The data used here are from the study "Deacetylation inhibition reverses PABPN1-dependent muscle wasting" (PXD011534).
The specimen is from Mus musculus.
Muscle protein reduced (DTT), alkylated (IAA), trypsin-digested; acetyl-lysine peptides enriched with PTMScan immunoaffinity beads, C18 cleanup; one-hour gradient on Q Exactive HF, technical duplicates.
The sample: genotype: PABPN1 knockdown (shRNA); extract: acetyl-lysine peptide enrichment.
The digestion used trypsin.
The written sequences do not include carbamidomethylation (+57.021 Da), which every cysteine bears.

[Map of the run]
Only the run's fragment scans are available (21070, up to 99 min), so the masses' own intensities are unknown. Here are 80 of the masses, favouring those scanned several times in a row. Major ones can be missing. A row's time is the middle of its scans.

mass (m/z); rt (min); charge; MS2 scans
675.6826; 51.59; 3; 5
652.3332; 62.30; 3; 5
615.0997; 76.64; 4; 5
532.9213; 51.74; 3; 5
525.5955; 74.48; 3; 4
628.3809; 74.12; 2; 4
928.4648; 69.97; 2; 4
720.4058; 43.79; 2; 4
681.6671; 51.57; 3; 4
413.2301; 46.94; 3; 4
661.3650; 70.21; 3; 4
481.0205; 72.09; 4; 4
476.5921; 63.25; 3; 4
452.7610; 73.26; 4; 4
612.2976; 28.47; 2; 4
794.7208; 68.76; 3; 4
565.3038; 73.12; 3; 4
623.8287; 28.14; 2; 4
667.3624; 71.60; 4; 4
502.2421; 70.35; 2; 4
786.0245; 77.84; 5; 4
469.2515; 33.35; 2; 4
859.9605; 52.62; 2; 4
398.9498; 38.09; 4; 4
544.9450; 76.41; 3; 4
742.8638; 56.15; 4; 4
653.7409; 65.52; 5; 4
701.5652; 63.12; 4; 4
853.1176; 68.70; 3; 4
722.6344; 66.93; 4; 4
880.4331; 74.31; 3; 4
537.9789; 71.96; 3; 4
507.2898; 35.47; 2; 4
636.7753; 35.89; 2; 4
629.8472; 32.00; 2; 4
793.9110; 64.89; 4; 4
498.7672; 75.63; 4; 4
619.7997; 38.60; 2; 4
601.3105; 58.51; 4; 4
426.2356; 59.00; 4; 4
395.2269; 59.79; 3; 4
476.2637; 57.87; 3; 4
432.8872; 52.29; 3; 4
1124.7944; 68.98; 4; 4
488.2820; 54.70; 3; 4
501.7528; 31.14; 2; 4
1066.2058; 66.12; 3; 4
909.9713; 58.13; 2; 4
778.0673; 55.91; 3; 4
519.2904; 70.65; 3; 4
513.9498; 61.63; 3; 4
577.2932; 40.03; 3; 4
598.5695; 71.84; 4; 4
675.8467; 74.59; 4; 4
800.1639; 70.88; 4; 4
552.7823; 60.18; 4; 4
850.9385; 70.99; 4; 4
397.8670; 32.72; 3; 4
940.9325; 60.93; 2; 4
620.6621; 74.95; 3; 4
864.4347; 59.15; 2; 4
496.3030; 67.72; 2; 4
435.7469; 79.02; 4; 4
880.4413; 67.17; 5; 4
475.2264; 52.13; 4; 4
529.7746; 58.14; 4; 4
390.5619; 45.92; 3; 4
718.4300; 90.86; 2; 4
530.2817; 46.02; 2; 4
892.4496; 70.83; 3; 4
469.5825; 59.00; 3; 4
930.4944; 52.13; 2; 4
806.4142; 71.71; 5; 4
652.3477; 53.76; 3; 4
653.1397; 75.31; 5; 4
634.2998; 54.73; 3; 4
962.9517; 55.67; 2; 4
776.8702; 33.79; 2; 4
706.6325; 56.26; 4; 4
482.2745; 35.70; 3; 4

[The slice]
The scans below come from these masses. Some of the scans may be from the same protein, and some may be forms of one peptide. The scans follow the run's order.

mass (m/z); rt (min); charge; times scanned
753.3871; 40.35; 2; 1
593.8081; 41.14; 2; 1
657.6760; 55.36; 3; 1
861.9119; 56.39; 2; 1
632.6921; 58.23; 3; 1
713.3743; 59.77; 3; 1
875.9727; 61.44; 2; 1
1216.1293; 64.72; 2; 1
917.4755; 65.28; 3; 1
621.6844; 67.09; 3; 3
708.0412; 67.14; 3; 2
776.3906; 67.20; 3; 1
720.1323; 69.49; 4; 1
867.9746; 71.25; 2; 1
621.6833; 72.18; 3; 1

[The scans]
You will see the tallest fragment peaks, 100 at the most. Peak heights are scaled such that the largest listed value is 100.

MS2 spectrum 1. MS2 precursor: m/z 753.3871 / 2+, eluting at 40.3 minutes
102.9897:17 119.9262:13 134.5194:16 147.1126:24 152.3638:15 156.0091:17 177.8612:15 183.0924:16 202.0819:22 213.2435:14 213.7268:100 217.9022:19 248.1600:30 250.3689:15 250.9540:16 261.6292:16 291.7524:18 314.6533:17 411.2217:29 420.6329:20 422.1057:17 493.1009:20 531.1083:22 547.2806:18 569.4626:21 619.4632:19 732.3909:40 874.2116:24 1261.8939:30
Shortlist:
1. SNSANISHK(ac)LYTK at M+1	uncertain, 50%
What each peak is: 147.1126 y1 | 248.1600 y2 | 411.2217 y3 | 202.0819 b2

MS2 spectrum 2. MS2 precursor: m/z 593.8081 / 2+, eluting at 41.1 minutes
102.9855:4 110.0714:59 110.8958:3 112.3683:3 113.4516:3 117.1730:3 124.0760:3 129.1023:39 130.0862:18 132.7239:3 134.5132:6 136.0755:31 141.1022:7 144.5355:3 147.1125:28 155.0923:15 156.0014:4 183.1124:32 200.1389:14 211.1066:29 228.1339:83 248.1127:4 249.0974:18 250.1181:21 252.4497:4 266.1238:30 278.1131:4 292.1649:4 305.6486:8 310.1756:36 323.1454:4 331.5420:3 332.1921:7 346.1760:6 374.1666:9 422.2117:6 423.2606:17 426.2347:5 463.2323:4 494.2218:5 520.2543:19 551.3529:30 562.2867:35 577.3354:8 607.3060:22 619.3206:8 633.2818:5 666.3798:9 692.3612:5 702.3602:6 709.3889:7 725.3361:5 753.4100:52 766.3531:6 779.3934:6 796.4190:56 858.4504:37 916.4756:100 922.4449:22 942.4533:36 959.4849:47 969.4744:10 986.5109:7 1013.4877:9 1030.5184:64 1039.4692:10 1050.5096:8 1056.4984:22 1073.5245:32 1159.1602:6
Shortlist:
1. INYSDK(carb)LYK	probable, 90%
What each peak is: 147.1125 y1 | 310.1756 y2 | 423.2606 y3 | 709.3889 y5 | 796.4190 y6 | 959.4849 y7 | 1073.5245 y8 | 228.1339 b2 | 129.1023 y1-H2O | 130.0862 y1-NH3 | 292.1649 y2-H2O | 577.3354 y4-NH3 | 692.3612 y5-NH3 | 779.3934 y6-NH3 | 942.4533 y7-NH3 | 1056.4984 y8-NH3 | 211.1066 b2-NH3 | 374.1666 b3-NH3 | 200.1389 a2 | 136.0755 immonium Y

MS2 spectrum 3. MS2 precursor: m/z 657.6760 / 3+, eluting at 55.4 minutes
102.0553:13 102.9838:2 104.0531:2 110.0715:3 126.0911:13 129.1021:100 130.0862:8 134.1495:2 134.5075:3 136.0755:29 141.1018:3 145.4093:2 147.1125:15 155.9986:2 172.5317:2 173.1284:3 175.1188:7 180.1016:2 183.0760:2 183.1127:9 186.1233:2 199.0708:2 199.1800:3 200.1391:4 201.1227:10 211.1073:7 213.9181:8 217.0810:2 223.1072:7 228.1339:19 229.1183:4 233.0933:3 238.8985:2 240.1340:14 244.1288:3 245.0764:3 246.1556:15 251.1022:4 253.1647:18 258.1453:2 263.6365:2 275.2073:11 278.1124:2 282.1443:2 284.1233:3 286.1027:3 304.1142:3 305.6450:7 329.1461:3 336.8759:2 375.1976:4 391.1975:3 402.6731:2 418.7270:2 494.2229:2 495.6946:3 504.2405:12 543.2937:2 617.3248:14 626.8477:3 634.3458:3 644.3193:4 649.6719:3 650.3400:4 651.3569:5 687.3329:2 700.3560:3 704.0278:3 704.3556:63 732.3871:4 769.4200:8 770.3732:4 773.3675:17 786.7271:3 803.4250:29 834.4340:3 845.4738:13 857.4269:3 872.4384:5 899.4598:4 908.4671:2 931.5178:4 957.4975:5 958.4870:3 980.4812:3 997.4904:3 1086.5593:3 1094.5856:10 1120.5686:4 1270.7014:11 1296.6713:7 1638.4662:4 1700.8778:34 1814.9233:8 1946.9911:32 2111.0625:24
Shortlist:
1. INYSDKLYK(ac)VSLEEAR at M+1	uncertain, 50%
2. INYSDK(ac)LYKVSLEEAR at M+1	uncertain, 50%
Localization is not certain.
What each peak is (best match): 175.1188 y1 | 246.1556 y2 | 375.1976 y3 | 504.2405 y4 | 617.3248 y5 | 704.3556 y6 | 803.4250 y7 | 228.1339 b2 | 391.1975 b3 | 834.4340 b7 | 997.4904 b8 | 687.3329 y6-NH3 | 211.1073 b2-NH3 | 200.1391 a2 | 494.2229 internal YSDK | 102.0553 immonium E | 126.0911 immonium K(ac)-NH3 | 136.0755 immonium Y

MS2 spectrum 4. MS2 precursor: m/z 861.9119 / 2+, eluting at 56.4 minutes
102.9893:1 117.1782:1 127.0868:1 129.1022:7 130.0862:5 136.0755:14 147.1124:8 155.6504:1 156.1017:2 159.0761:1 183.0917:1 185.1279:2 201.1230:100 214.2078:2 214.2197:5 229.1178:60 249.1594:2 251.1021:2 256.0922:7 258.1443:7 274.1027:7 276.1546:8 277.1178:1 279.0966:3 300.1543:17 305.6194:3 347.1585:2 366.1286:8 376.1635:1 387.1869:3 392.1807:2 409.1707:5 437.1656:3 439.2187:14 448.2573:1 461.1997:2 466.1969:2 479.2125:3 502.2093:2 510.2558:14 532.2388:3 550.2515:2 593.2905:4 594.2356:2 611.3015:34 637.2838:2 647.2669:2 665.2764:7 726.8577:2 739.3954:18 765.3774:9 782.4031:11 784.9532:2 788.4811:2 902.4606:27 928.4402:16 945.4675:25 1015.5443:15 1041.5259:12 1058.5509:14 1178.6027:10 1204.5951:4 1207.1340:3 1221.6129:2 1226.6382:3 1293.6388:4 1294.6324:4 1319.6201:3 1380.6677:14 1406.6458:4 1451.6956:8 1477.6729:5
Shortlist:
1. DIASDYKYKEAYEK	secure, 99%
What each peak is: 147.1124 y1 | 276.1546 y2 | 439.2187 y3 | 510.2558 y4 | 1058.5509 y8 | 1221.6129 y9 | 229.1178 b2 | 300.1543 b3 | 387.1869 b4 | 502.2093 b5 | 665.2764 b6 | 129.1022 y1-H2O | 130.0862 y1-NH3 | 258.1443 y2-H2O | 1041.5259 y8-NH3 | 1204.5951 y9-NH3 | 1319.6201 y10-NH3 | 1406.6458 y11-NH3 | 1477.6729 y12-NH3 | 647.2669 b6-H2O | 201.1230 a2 | 637.2838 a6 | 159.0761 internal AS | 185.1279 internal IA | 251.1021 internal DY-CO | 256.0922 internal ASD-H2O | 274.1027 internal ASD | 279.0966 internal DY | 366.1286 internal SDY | 437.1656 internal ASDY | 136.0755 immonium Y

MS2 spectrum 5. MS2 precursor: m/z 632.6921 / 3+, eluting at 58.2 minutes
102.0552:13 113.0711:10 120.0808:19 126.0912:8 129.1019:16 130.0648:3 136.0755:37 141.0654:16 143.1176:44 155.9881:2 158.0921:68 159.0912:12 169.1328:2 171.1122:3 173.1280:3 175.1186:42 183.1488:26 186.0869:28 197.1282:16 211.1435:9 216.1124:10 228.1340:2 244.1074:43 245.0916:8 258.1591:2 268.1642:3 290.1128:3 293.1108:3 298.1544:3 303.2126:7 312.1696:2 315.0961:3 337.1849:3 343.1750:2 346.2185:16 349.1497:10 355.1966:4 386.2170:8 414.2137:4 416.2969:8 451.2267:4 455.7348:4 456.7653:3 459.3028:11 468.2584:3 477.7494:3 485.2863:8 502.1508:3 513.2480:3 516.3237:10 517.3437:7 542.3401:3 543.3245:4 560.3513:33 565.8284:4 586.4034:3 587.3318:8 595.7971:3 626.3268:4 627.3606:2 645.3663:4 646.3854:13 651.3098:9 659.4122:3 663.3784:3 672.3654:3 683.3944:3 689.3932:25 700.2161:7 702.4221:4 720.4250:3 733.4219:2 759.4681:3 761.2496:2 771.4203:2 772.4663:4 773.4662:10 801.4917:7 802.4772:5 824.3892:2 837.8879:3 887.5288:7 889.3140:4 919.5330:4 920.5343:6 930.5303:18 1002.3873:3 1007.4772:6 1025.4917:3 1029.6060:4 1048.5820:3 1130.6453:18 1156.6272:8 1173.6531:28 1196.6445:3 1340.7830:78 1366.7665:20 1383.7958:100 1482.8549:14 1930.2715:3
Shortlist:
1. GIGWVPIGSVEVEK(carb)VKR	uncertain, 50%
2. GIGWVPIGSVEVEKVK(carb)R	outside chance, 35%
Localization is not certain.
What each peak is (best match): 175.1186 y1 | 303.2126 y2 | 702.4221 y5 | 801.4917 y6 | 930.5303 y7 | 1029.6060 y8 | 1173.6531 y10 | 587.3318 y10(2+) | 1383.7958 y12 | 1482.8549 y13 | 171.1122 b2 | 228.1340 b3 | 414.2137 b4 | 158.0921 y1-NH3 | 456.7653 y7-H2O(2+) | 1156.6272 y10-NH3 | 1366.7665 y12-NH3 | 683.3944 y12-H2O(2+) | 733.4219 y13-NH3(2+) | 143.1176 a2 | 386.2170 a4 | 268.1642 internal PIG | 343.1750 internal GWV | 355.1966 internal PIGS | 102.0552 immonium E | 159.0912 immonium W

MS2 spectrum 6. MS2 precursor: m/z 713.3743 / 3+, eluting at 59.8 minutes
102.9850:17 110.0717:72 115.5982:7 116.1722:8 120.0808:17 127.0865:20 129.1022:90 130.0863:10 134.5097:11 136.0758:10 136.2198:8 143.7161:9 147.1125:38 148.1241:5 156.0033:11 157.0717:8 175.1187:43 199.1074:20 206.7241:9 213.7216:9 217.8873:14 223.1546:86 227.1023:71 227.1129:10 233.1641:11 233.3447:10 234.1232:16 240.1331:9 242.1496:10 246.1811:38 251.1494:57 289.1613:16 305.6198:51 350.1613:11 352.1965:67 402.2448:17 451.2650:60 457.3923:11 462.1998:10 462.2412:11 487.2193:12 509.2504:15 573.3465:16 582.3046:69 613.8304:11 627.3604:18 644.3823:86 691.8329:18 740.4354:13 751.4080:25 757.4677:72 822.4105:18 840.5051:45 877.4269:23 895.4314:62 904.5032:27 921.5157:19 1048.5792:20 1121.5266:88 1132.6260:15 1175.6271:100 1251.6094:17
Shortlist:
1. TIHVMPDTPEIM(ox)LAK(carb)LNR	probable, 90%
What each peak is: 175.1187 y1 | 289.1613 y2 | 402.2448 y3 | 573.3465 y4 | 644.3823 y5 | 757.4677 y6 | 904.5032 y7 | 352.1965 b3 | 451.2650 b4 | 582.3046 b5 | 895.4314 b8 | 1121.5266 b10 | 627.3604 y5-NH3 | 740.4354 y6-NH3 | 840.5051 y7-CH4SO | 613.8304 y10-NH3(2+) | 877.4269 b8-H2O | 199.1074 internal TP | 223.1546 internal IH-CO | 227.1023 internal PE | 251.1494 internal IH | 487.2193 internal PEIM(ox) | 110.0717 immonium H

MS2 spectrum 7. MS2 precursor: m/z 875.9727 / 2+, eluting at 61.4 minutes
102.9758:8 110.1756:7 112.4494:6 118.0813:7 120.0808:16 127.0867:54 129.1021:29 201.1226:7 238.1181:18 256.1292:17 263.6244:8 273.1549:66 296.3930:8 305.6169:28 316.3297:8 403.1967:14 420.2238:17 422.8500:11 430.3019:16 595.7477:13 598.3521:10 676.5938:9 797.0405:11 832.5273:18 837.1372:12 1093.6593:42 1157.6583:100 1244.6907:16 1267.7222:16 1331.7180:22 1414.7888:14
Shortlist:
1. TK(ac)FSSPVDM(ox)LGVVLAK at M+1	favoured, 80%
2. TK(ac)FSSP(ox)VDMLGVVLAK at M+1	outside chance, 10%
Localization is not certain.
What each peak is (best match): 430.3019 y4 | 1157.6583 y11 | 1244.6907 y12 | 1331.7180 y13 | 129.1021 y1-H2O | 201.1226 y2-NH3 | 1093.6593 y11-CH4SO | 1267.7222 y13-CH4SO | 1414.7888 y14-CH4SO | 120.0808 immonium F

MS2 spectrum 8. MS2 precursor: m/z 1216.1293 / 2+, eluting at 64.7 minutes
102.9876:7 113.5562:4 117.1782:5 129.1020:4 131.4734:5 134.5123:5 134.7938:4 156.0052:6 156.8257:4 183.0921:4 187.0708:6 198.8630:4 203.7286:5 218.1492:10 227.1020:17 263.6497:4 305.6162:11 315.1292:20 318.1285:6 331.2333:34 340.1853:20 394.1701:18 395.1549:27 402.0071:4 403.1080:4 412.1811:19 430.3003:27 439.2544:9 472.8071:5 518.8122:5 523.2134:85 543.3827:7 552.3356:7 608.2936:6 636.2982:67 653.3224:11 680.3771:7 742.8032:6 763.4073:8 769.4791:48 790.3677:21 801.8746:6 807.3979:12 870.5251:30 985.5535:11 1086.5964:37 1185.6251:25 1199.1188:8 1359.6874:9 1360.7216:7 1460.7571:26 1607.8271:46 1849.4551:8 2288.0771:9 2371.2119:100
Shortlist:
1. QPADQLK(ac)FTCITDTPEIVLAK at M+1	secure, 99%
What each peak is: 218.1492 y2 | 331.2333 y3 | 430.3003 y4 | 543.3827 y5 | 769.4791 y7 | 870.5251 y8 | 985.5535 y9 | 1086.5964 y10 | 1460.7571 y13 | 1607.8271 y14 | 412.1811 b4 | 653.3224 b6 | 129.1020 y1-H2O | 394.1701 b4-H2O | 395.1549 b4-NH3 | 523.2134 b5-NH3 | 636.2982 b6-NH3 | 187.0708 internal AD | 227.1020 internal PE | 315.1292 internal ADQ | 318.1285 internal TDT | 340.1853 internal PEI | 439.2544 internal PEIV | 552.3356 internal PEIVL

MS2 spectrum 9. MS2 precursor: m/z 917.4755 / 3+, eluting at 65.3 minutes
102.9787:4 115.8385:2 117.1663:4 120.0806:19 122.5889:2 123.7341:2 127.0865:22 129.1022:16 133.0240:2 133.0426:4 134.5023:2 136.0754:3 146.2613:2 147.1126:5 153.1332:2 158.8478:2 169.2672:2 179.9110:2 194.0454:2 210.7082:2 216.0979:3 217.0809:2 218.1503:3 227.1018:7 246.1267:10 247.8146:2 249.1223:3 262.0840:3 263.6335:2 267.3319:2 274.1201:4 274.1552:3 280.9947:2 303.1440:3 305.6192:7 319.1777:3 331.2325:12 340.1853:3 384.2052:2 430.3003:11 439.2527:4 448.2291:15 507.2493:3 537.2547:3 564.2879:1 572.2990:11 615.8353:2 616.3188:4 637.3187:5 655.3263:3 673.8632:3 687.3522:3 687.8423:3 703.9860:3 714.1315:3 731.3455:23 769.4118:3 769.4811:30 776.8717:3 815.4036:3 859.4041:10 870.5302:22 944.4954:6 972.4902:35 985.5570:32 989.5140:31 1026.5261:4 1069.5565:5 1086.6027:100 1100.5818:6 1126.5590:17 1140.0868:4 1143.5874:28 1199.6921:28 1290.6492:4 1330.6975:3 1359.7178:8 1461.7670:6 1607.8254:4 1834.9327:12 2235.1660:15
Shortlist:
1. YRQPADQLK(ac)FTCITDTPEIVLAK at M+1	probable, 95%
What each peak is: 147.1126 y1 | 218.1503 y2 | 331.2325 y3 | 430.3003 y4 | 769.4811 y7 | 870.5302 y8 | 985.5570 y9 | 1086.6027 y10 | 1199.6921 y11 | 1359.7178 y12 | 1607.8254 y14 | 448.2291 b3 | 616.3188 b5 | 731.3455 b6 | 859.4041 b7 | 972.4902 b8 | 129.1022 y1-H2O | 303.1440 b2-NH3 | 687.3522 b11-NH3(2+) | 944.4954 a8 | 217.0809 internal TD | 227.1018 internal PE | 246.1267 internal CI-CO | 249.1223 internal FT | 262.0840 internal TC | 274.1201 internal CI | 340.1853 internal PEI | 439.2527 internal PEIV | 120.0806 immonium F | 133.0426 immonium C(cam) | 136.0754 immonium Y

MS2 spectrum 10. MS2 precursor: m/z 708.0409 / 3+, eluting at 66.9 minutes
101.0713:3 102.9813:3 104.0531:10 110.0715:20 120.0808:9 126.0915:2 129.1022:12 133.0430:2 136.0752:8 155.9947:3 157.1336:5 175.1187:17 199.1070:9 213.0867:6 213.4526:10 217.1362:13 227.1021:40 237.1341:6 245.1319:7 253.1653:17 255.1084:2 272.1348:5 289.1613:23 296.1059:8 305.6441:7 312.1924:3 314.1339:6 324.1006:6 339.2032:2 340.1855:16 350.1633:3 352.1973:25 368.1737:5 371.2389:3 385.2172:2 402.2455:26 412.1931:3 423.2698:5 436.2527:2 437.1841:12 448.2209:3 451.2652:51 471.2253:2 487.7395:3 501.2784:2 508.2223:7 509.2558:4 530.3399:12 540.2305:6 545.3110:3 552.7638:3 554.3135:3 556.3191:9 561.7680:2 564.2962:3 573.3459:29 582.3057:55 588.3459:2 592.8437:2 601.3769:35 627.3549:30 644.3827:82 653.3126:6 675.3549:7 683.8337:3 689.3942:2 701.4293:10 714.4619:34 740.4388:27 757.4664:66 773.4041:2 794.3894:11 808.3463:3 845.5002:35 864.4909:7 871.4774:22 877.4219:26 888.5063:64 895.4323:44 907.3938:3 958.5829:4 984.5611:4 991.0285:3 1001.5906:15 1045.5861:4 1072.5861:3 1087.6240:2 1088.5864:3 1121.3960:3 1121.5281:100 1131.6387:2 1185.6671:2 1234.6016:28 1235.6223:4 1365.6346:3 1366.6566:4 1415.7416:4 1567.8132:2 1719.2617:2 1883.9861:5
Compared with scan 6, this peptide measures about 16.00 Da lighter. Shared peaks include that scan's b8, b10, y1, y2, y3, y4, y5 and y6. Moved by the same mass: scan 6's y7 to 888.5063.
Shortlist:
1. TIHVMPDTPEIMLAK(carb)LNR	probable, 90%
What each peak is: 175.1187 y1 | 289.1613 y2 | 402.2455 y3 | 573.3459 y4 | 644.3827 y5 | 757.4664 y6 | 888.5063 y7 | 1001.5906 y8 | 352.1973 b3 | 451.2652 b4 | 582.3057 b5 | 340.1855 b6(2+) | 794.3894 b7 | 895.4323 b8 | 448.2209 b8(2+) | 1121.5281 b10 | 1234.6016 b11 | 272.1348 y2-NH3 | 385.2172 y3-NH3 | 556.3191 y4-NH3 | 627.3549 y5-NH3 | 740.4388 y6-NH3 | 871.4774 y7-NH3 | 984.5611 y8-NH3 | 564.2962 b5-H2O | 877.4219 b8-H2O | 487.7395 b9-H2O(2+) | 423.2698 a4 | 554.3135 a5 | 199.1070 internal TP | 213.0867 internal PD | 217.1362 internal IM-CO | 227.1021 internal PE | 237.1341 internal HV | 245.1319 internal IM | 314.1339 internal PDT | 368.1737 internal HVM | 471.2253 internal PEIM | 540.2305 internal PDTPE | 653.3126 internal PDTPEI | 104.0531 immonium M | 110.0715 immonium H

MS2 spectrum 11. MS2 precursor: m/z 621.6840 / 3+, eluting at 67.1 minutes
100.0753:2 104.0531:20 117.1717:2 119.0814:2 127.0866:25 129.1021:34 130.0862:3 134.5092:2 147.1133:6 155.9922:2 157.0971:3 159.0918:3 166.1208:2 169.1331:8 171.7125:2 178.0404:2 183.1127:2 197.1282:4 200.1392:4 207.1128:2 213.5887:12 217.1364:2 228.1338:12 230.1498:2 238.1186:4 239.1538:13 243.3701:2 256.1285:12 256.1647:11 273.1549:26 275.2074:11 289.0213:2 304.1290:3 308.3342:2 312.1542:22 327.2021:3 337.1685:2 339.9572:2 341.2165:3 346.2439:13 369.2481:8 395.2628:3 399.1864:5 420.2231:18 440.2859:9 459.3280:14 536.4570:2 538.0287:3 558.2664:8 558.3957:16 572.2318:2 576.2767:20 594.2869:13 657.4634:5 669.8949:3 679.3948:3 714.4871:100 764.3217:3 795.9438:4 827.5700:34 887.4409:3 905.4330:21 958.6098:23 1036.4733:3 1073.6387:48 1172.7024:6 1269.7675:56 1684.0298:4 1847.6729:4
Shortlist:
1. TK(carb)FSSPVDMLGVVLAKK	probable, 85%
2. (carb)-TKFSSPVDMLGVVLAKK	outside chance, 5%
Localization is not certain.
What each peak is (best match): 147.1133 y1 | 275.2074 y2 | 346.2439 y3 | 459.3280 y4 | 558.3957 y5 | 657.4634 y6 | 714.4871 y7 | 827.5700 y8 | 958.6098 y9 | 1073.6387 y10 | 1172.7024 y11 | 1269.7675 y12 | 795.9438 y15(2+) | 273.1549 b2 | 420.2231 b3 | 594.2869 b5 | 905.4330 b8 | 1036.4733 b9 | 129.1021 y1-H2O | 130.0862 y1-NH3 | 669.8949 y13-H2O(2+) | 256.1285 b2-NH3 | 576.2767 b5-H2O | 337.1685 b6-H2O(2+) | 157.0971 internal GV | 169.1331 internal PV-CO | 197.1282 internal PV | 200.1392 internal AK | 256.1647 internal GVV | 312.1542 internal PVD | 369.2481 internal LGVV | 399.1864 internal SPVD | 104.0531 immonium M

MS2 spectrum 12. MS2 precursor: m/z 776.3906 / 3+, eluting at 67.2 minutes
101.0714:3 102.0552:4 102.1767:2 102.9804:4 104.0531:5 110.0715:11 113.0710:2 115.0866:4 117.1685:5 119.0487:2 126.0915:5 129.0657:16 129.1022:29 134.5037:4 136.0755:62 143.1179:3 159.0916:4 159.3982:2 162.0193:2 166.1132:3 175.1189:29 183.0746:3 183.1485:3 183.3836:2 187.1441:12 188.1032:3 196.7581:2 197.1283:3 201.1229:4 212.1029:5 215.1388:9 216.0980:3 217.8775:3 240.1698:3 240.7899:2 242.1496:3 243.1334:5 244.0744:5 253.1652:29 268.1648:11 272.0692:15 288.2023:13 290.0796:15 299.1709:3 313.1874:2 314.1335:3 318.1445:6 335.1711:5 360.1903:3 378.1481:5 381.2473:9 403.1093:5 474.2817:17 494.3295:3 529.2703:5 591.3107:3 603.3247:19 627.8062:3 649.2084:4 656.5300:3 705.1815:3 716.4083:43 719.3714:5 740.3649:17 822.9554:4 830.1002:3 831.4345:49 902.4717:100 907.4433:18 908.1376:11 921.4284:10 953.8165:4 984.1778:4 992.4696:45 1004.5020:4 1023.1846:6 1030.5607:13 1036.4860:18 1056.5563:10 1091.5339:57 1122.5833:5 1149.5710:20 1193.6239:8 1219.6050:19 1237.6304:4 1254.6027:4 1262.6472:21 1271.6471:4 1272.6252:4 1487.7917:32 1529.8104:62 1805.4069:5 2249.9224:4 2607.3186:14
Shortlist:
1. KAYDLQSDAVYK(ac)ADLEWLR at M+1	secure, 99%
What each peak is: 175.1189 y1 | 288.2023 y2 | 474.2817 y3 | 603.3247 y4 | 716.4083 y5 | 831.4345 y6 | 902.4717 y7 | 591.3107 b5 | 719.3714 b6 | 360.1903 b6(2+) | 921.4284 b8 | 992.4696 b9 | 1091.5339 b10 | 1254.6027 b11 | 627.8062 b11(2+) | 188.1032 internal QS-CO | 215.1388 internal LE-CO | 216.0980 internal QS | 242.1496 internal LQ | 243.1334 internal LE | 101.0714 immonium Q | 102.0552 immonium E | 126.0915 immonium K(ac)-NH3 | 136.0755 immonium Y | 143.1179 immonium K(ac) | 159.0916 immonium W

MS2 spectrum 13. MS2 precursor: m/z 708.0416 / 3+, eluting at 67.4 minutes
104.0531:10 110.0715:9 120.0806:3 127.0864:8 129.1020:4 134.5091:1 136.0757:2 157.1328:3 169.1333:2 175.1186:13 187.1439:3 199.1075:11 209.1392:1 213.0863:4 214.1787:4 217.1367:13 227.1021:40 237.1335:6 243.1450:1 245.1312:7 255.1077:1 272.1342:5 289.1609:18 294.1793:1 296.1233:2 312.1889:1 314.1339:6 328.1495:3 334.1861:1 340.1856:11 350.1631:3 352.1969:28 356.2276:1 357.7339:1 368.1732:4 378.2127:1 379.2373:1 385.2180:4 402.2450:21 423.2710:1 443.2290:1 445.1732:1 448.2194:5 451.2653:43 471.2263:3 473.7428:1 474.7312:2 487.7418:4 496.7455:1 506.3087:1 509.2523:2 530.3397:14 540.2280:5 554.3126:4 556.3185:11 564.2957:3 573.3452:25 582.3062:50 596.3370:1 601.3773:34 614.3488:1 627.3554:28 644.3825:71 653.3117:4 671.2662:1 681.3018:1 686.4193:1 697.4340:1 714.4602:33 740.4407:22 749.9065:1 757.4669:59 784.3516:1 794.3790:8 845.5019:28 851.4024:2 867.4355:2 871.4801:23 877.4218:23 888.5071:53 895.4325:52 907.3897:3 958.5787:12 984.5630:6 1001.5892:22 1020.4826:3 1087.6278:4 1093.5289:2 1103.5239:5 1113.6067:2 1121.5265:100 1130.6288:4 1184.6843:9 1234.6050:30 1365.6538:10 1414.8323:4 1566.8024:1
The same precursor as scan 10 and at about the same time. Recurring here: that scan's y1, y2, y3, y4, y5, y6, y7 and y8.
Shortlist:
1. TIHVMPDTPEIMLAK(carb)LNR	probable, 90%
What each peak is: 175.1186 y1 | 289.1609 y2 | 402.2450 y3 | 573.3452 y4 | 644.3825 y5 | 757.4669 y6 | 379.2373 y6(2+) | 888.5071 y7 | 1001.5892 y8 | 1130.6288 y9 | 614.3488 y10(2+) | 352.1969 b3 | 451.2653 b4 | 582.3062 b5 | 340.1856 b6(2+) | 794.3790 b7 | 895.4325 b8 | 448.2194 b8(2+) | 496.7455 b9(2+) | 1121.5265 b10 | 1234.6050 b11 | 1365.6538 b12 | 272.1342 y2-NH3 | 385.2180 y3-NH3 | 556.3185 y4-NH3 | 627.3554 y5-NH3 | 740.4407 y6-NH3 | 871.4801 y7-NH3 | 984.5630 y8-NH3 | 1113.6067 y9-NH3 | 334.1861 b3-H2O | 564.2957 b5-H2O | 877.4218 b8-H2O | 487.7418 b9-H2O(2+) | 1103.5239 b10-H2O | 187.1439 a2 | 423.2710 a4 | 554.3126 a5 | 867.4355 a8 | 1093.5289 a10 | 199.1075 internal TP | 209.1392 internal HV-CO | 213.0863 internal PD | 217.1367 internal IM-CO | 227.1021 internal PE | 237.1335 internal HV | 243.1450 internal AK(carb) | 245.1312 internal IM | 296.1233 internal PDT-H2O | 314.1339 internal PDT | 328.1495 internal TPE | 356.2276 internal LAK(carb) | 368.1732 internal HVM | 445.1732 internal MPDT | 471.2263 internal PEIM | 540.2280 internal PDTPE | 653.3117 internal PDTPEI | 104.0531 immonium M | 110.0715 immonium H

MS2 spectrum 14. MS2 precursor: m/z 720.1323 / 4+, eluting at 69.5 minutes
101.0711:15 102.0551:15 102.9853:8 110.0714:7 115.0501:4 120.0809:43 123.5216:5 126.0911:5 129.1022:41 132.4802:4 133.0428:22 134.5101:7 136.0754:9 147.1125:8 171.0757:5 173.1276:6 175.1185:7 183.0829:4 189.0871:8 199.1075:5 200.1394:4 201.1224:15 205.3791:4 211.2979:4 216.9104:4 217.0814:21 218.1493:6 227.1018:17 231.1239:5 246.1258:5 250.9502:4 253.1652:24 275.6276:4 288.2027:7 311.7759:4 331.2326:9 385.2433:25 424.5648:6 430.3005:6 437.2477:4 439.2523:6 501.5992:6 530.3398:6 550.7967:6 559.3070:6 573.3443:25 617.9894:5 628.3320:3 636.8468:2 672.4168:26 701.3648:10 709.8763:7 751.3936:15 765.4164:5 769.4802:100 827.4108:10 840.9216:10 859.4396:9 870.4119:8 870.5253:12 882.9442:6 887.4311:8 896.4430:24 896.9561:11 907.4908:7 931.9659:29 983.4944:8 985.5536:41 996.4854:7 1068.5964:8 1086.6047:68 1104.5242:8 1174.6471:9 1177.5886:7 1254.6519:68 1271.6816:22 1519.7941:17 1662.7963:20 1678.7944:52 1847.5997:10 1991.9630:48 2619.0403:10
Shortlist:
1. KYRQPADQLK(ac)FTCITDTPEIVLAK	probable, 90%
What each peak is: 147.1125 y1 | 218.1493 y2 | 331.2326 y3 | 430.3005 y4 | 769.4802 y7 | 385.2433 y7(2+) | 870.5253 y8 | 985.5536 y9 | 1086.6047 y10 | 859.4396 b7 | 550.7967 b9(2+) | 129.1022 y1-H2O | 200.1394 y2-H2O | 201.1224 y2-NH3 | 1068.5964 y10-H2O | 751.3936 b12-NH3(2+) | 439.2523 internal PEIV | 101.0711 immonium Q | 102.0551 immonium E | 120.0809 immonium F | 126.0911 immonium K(ac)-NH3 | 133.0428 immonium C(cam) | 136.0754 immonium Y

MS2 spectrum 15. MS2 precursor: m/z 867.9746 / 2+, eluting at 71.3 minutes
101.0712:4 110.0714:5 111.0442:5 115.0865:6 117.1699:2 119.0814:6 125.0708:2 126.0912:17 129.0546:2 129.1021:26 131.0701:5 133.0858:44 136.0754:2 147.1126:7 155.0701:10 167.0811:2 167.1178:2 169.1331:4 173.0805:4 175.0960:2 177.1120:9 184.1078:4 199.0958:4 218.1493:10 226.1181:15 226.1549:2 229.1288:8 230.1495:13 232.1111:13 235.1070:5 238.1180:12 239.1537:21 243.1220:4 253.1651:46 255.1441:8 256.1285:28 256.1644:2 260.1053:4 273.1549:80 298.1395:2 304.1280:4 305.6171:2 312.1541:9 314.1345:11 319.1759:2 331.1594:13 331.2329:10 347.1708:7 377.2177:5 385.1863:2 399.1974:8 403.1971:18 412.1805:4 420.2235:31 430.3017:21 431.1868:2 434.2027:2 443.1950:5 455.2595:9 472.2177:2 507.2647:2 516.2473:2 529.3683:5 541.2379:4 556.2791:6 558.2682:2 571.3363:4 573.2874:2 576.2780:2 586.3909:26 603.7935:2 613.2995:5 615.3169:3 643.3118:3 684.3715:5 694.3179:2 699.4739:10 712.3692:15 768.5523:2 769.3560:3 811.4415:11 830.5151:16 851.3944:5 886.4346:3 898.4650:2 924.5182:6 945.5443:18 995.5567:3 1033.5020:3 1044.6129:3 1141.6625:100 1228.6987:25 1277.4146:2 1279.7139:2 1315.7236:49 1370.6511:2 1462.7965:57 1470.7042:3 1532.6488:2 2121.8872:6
Compared with scan 11, the neutral mass is about 128.10 Da lighter. The peaks in common include that scan's b2, b3 and y1. Shifted by that mass: scan 11's y3 to 218.1493 (y2 here), y4 to 331.2329 (y3 here), y5 to 430.3017 (y4 here), y6 to 529.3683 (y5 here), y7 to 586.3909 (y6 here).
Shortlist:
1. TK(carb)FSSPVDMLGVVLAK	probable, 90%
What each peak is: 147.1126 y1 | 218.1493 y2 | 331.2329 y3 | 430.3017 y4 | 529.3683 y5 | 586.3909 y6 | 699.4739 y7 | 830.5151 y8 | 945.5443 y9 | 1044.6129 y10 | 1141.6625 y11 | 571.3363 y11(2+) | 1228.6987 y12 | 1315.7236 y13 | 1462.7965 y14 | 273.1549 b2 | 420.2235 b3 | 603.7935 b11(2+) | 129.1021 y1-H2O | 255.1441 b2-H2O | 256.1285 b2-NH3 | 403.1971 b3-NH3 | 576.2780 b5-H2O | 235.1070 internal FS | 256.1644 internal GVV | 312.1541 internal PVD | 319.1759 internal K(carb)F | 443.1950 internal PVDM | 556.2791 internal PVDML | 613.2995 internal PVDMLG

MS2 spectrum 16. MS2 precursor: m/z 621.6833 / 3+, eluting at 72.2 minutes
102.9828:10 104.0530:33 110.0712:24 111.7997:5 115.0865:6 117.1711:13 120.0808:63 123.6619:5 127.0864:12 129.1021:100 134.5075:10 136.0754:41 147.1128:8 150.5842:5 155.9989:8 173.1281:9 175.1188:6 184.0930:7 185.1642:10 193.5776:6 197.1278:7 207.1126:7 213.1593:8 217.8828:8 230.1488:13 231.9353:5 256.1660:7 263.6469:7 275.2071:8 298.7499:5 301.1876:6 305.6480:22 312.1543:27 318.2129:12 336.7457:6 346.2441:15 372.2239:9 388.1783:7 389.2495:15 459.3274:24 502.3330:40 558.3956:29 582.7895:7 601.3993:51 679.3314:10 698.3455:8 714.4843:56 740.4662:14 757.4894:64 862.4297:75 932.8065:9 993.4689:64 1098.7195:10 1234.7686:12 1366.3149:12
Shortlist:
1. TKFSSPVDMLGVVLAK(carb)K	probable, 90%
What each peak is: 147.1128 y1 | 318.2129 y2 | 389.2495 y3 | 502.3330 y4 | 601.3993 y5 | 757.4894 y7 | 230.1488 b2 | 862.4297 b8 | 993.4689 b9 | 129.1021 y1-H2O | 301.1876 y2-NH3 | 372.2239 y3-NH3 | 740.4662 y7-NH3 | 185.1642 internal VL-CO | 197.1278 internal PV | 213.1593 internal VL | 256.1660 internal GVV | 312.1543 internal PVD | 104.0530 immonium M | 120.0808 immonium F

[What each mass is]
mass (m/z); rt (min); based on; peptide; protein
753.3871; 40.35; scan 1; SNSANISHK(ac)LYTK at M+1 (uncertain); Neb, if the peptide is right
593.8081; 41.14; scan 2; INYSDK(carb)LYK; Neb
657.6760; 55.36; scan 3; INYSDKLYK(ac)VSLEEAR at M+1 (site uncertain); Neb
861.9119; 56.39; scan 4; DIASDYKYKEAYEK; Neb
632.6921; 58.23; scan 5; GIGWVPIGSVEVEK(carb)VKR (site uncertain); Neb
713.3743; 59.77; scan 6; TIHVMPDTPEIM(ox)LAK(carb)LNR; Neb
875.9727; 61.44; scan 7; TK(ac)FSSPVDM(ox)LGVVLAK at M+1 (site uncertain); Neb
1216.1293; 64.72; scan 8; QPADQLK(ac)FTCITDTPEIVLAK at M+1; Neb
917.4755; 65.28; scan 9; YRQPADQLK(ac)FTCITDTPEIVLAK at M+1; Neb
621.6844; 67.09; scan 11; TK(carb)FSSPVDMLGVVLAKK (site uncertain); Neb
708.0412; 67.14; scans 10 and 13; TIHVMPDTPEIMLAK(carb)LNR; Neb
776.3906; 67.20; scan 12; KAYDLQSDAVYK(ac)ADLEWLR at M+1; Neb
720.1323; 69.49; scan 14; KYRQPADQLK(ac)FTCITDTPEIVLAK; Neb
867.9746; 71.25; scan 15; TK(carb)FSSPVDMLGVVLAK; Neb
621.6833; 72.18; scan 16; TKFSSPVDMLGVVLAK(carb)K; Neb

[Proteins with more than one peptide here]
- Scans 2, 3, 4, 5, 6, 7, 8, 9, 10, 11, 12, 13, 14, 15 and 16: 11 peptides of Nebulin (Neb, A0A571BF58). These scans cover residues 3700-3733, 3855-3890, 3899-3922, 3997-4010 and 4051-4067 of its 7523 residues. Scan 1 may belong here too.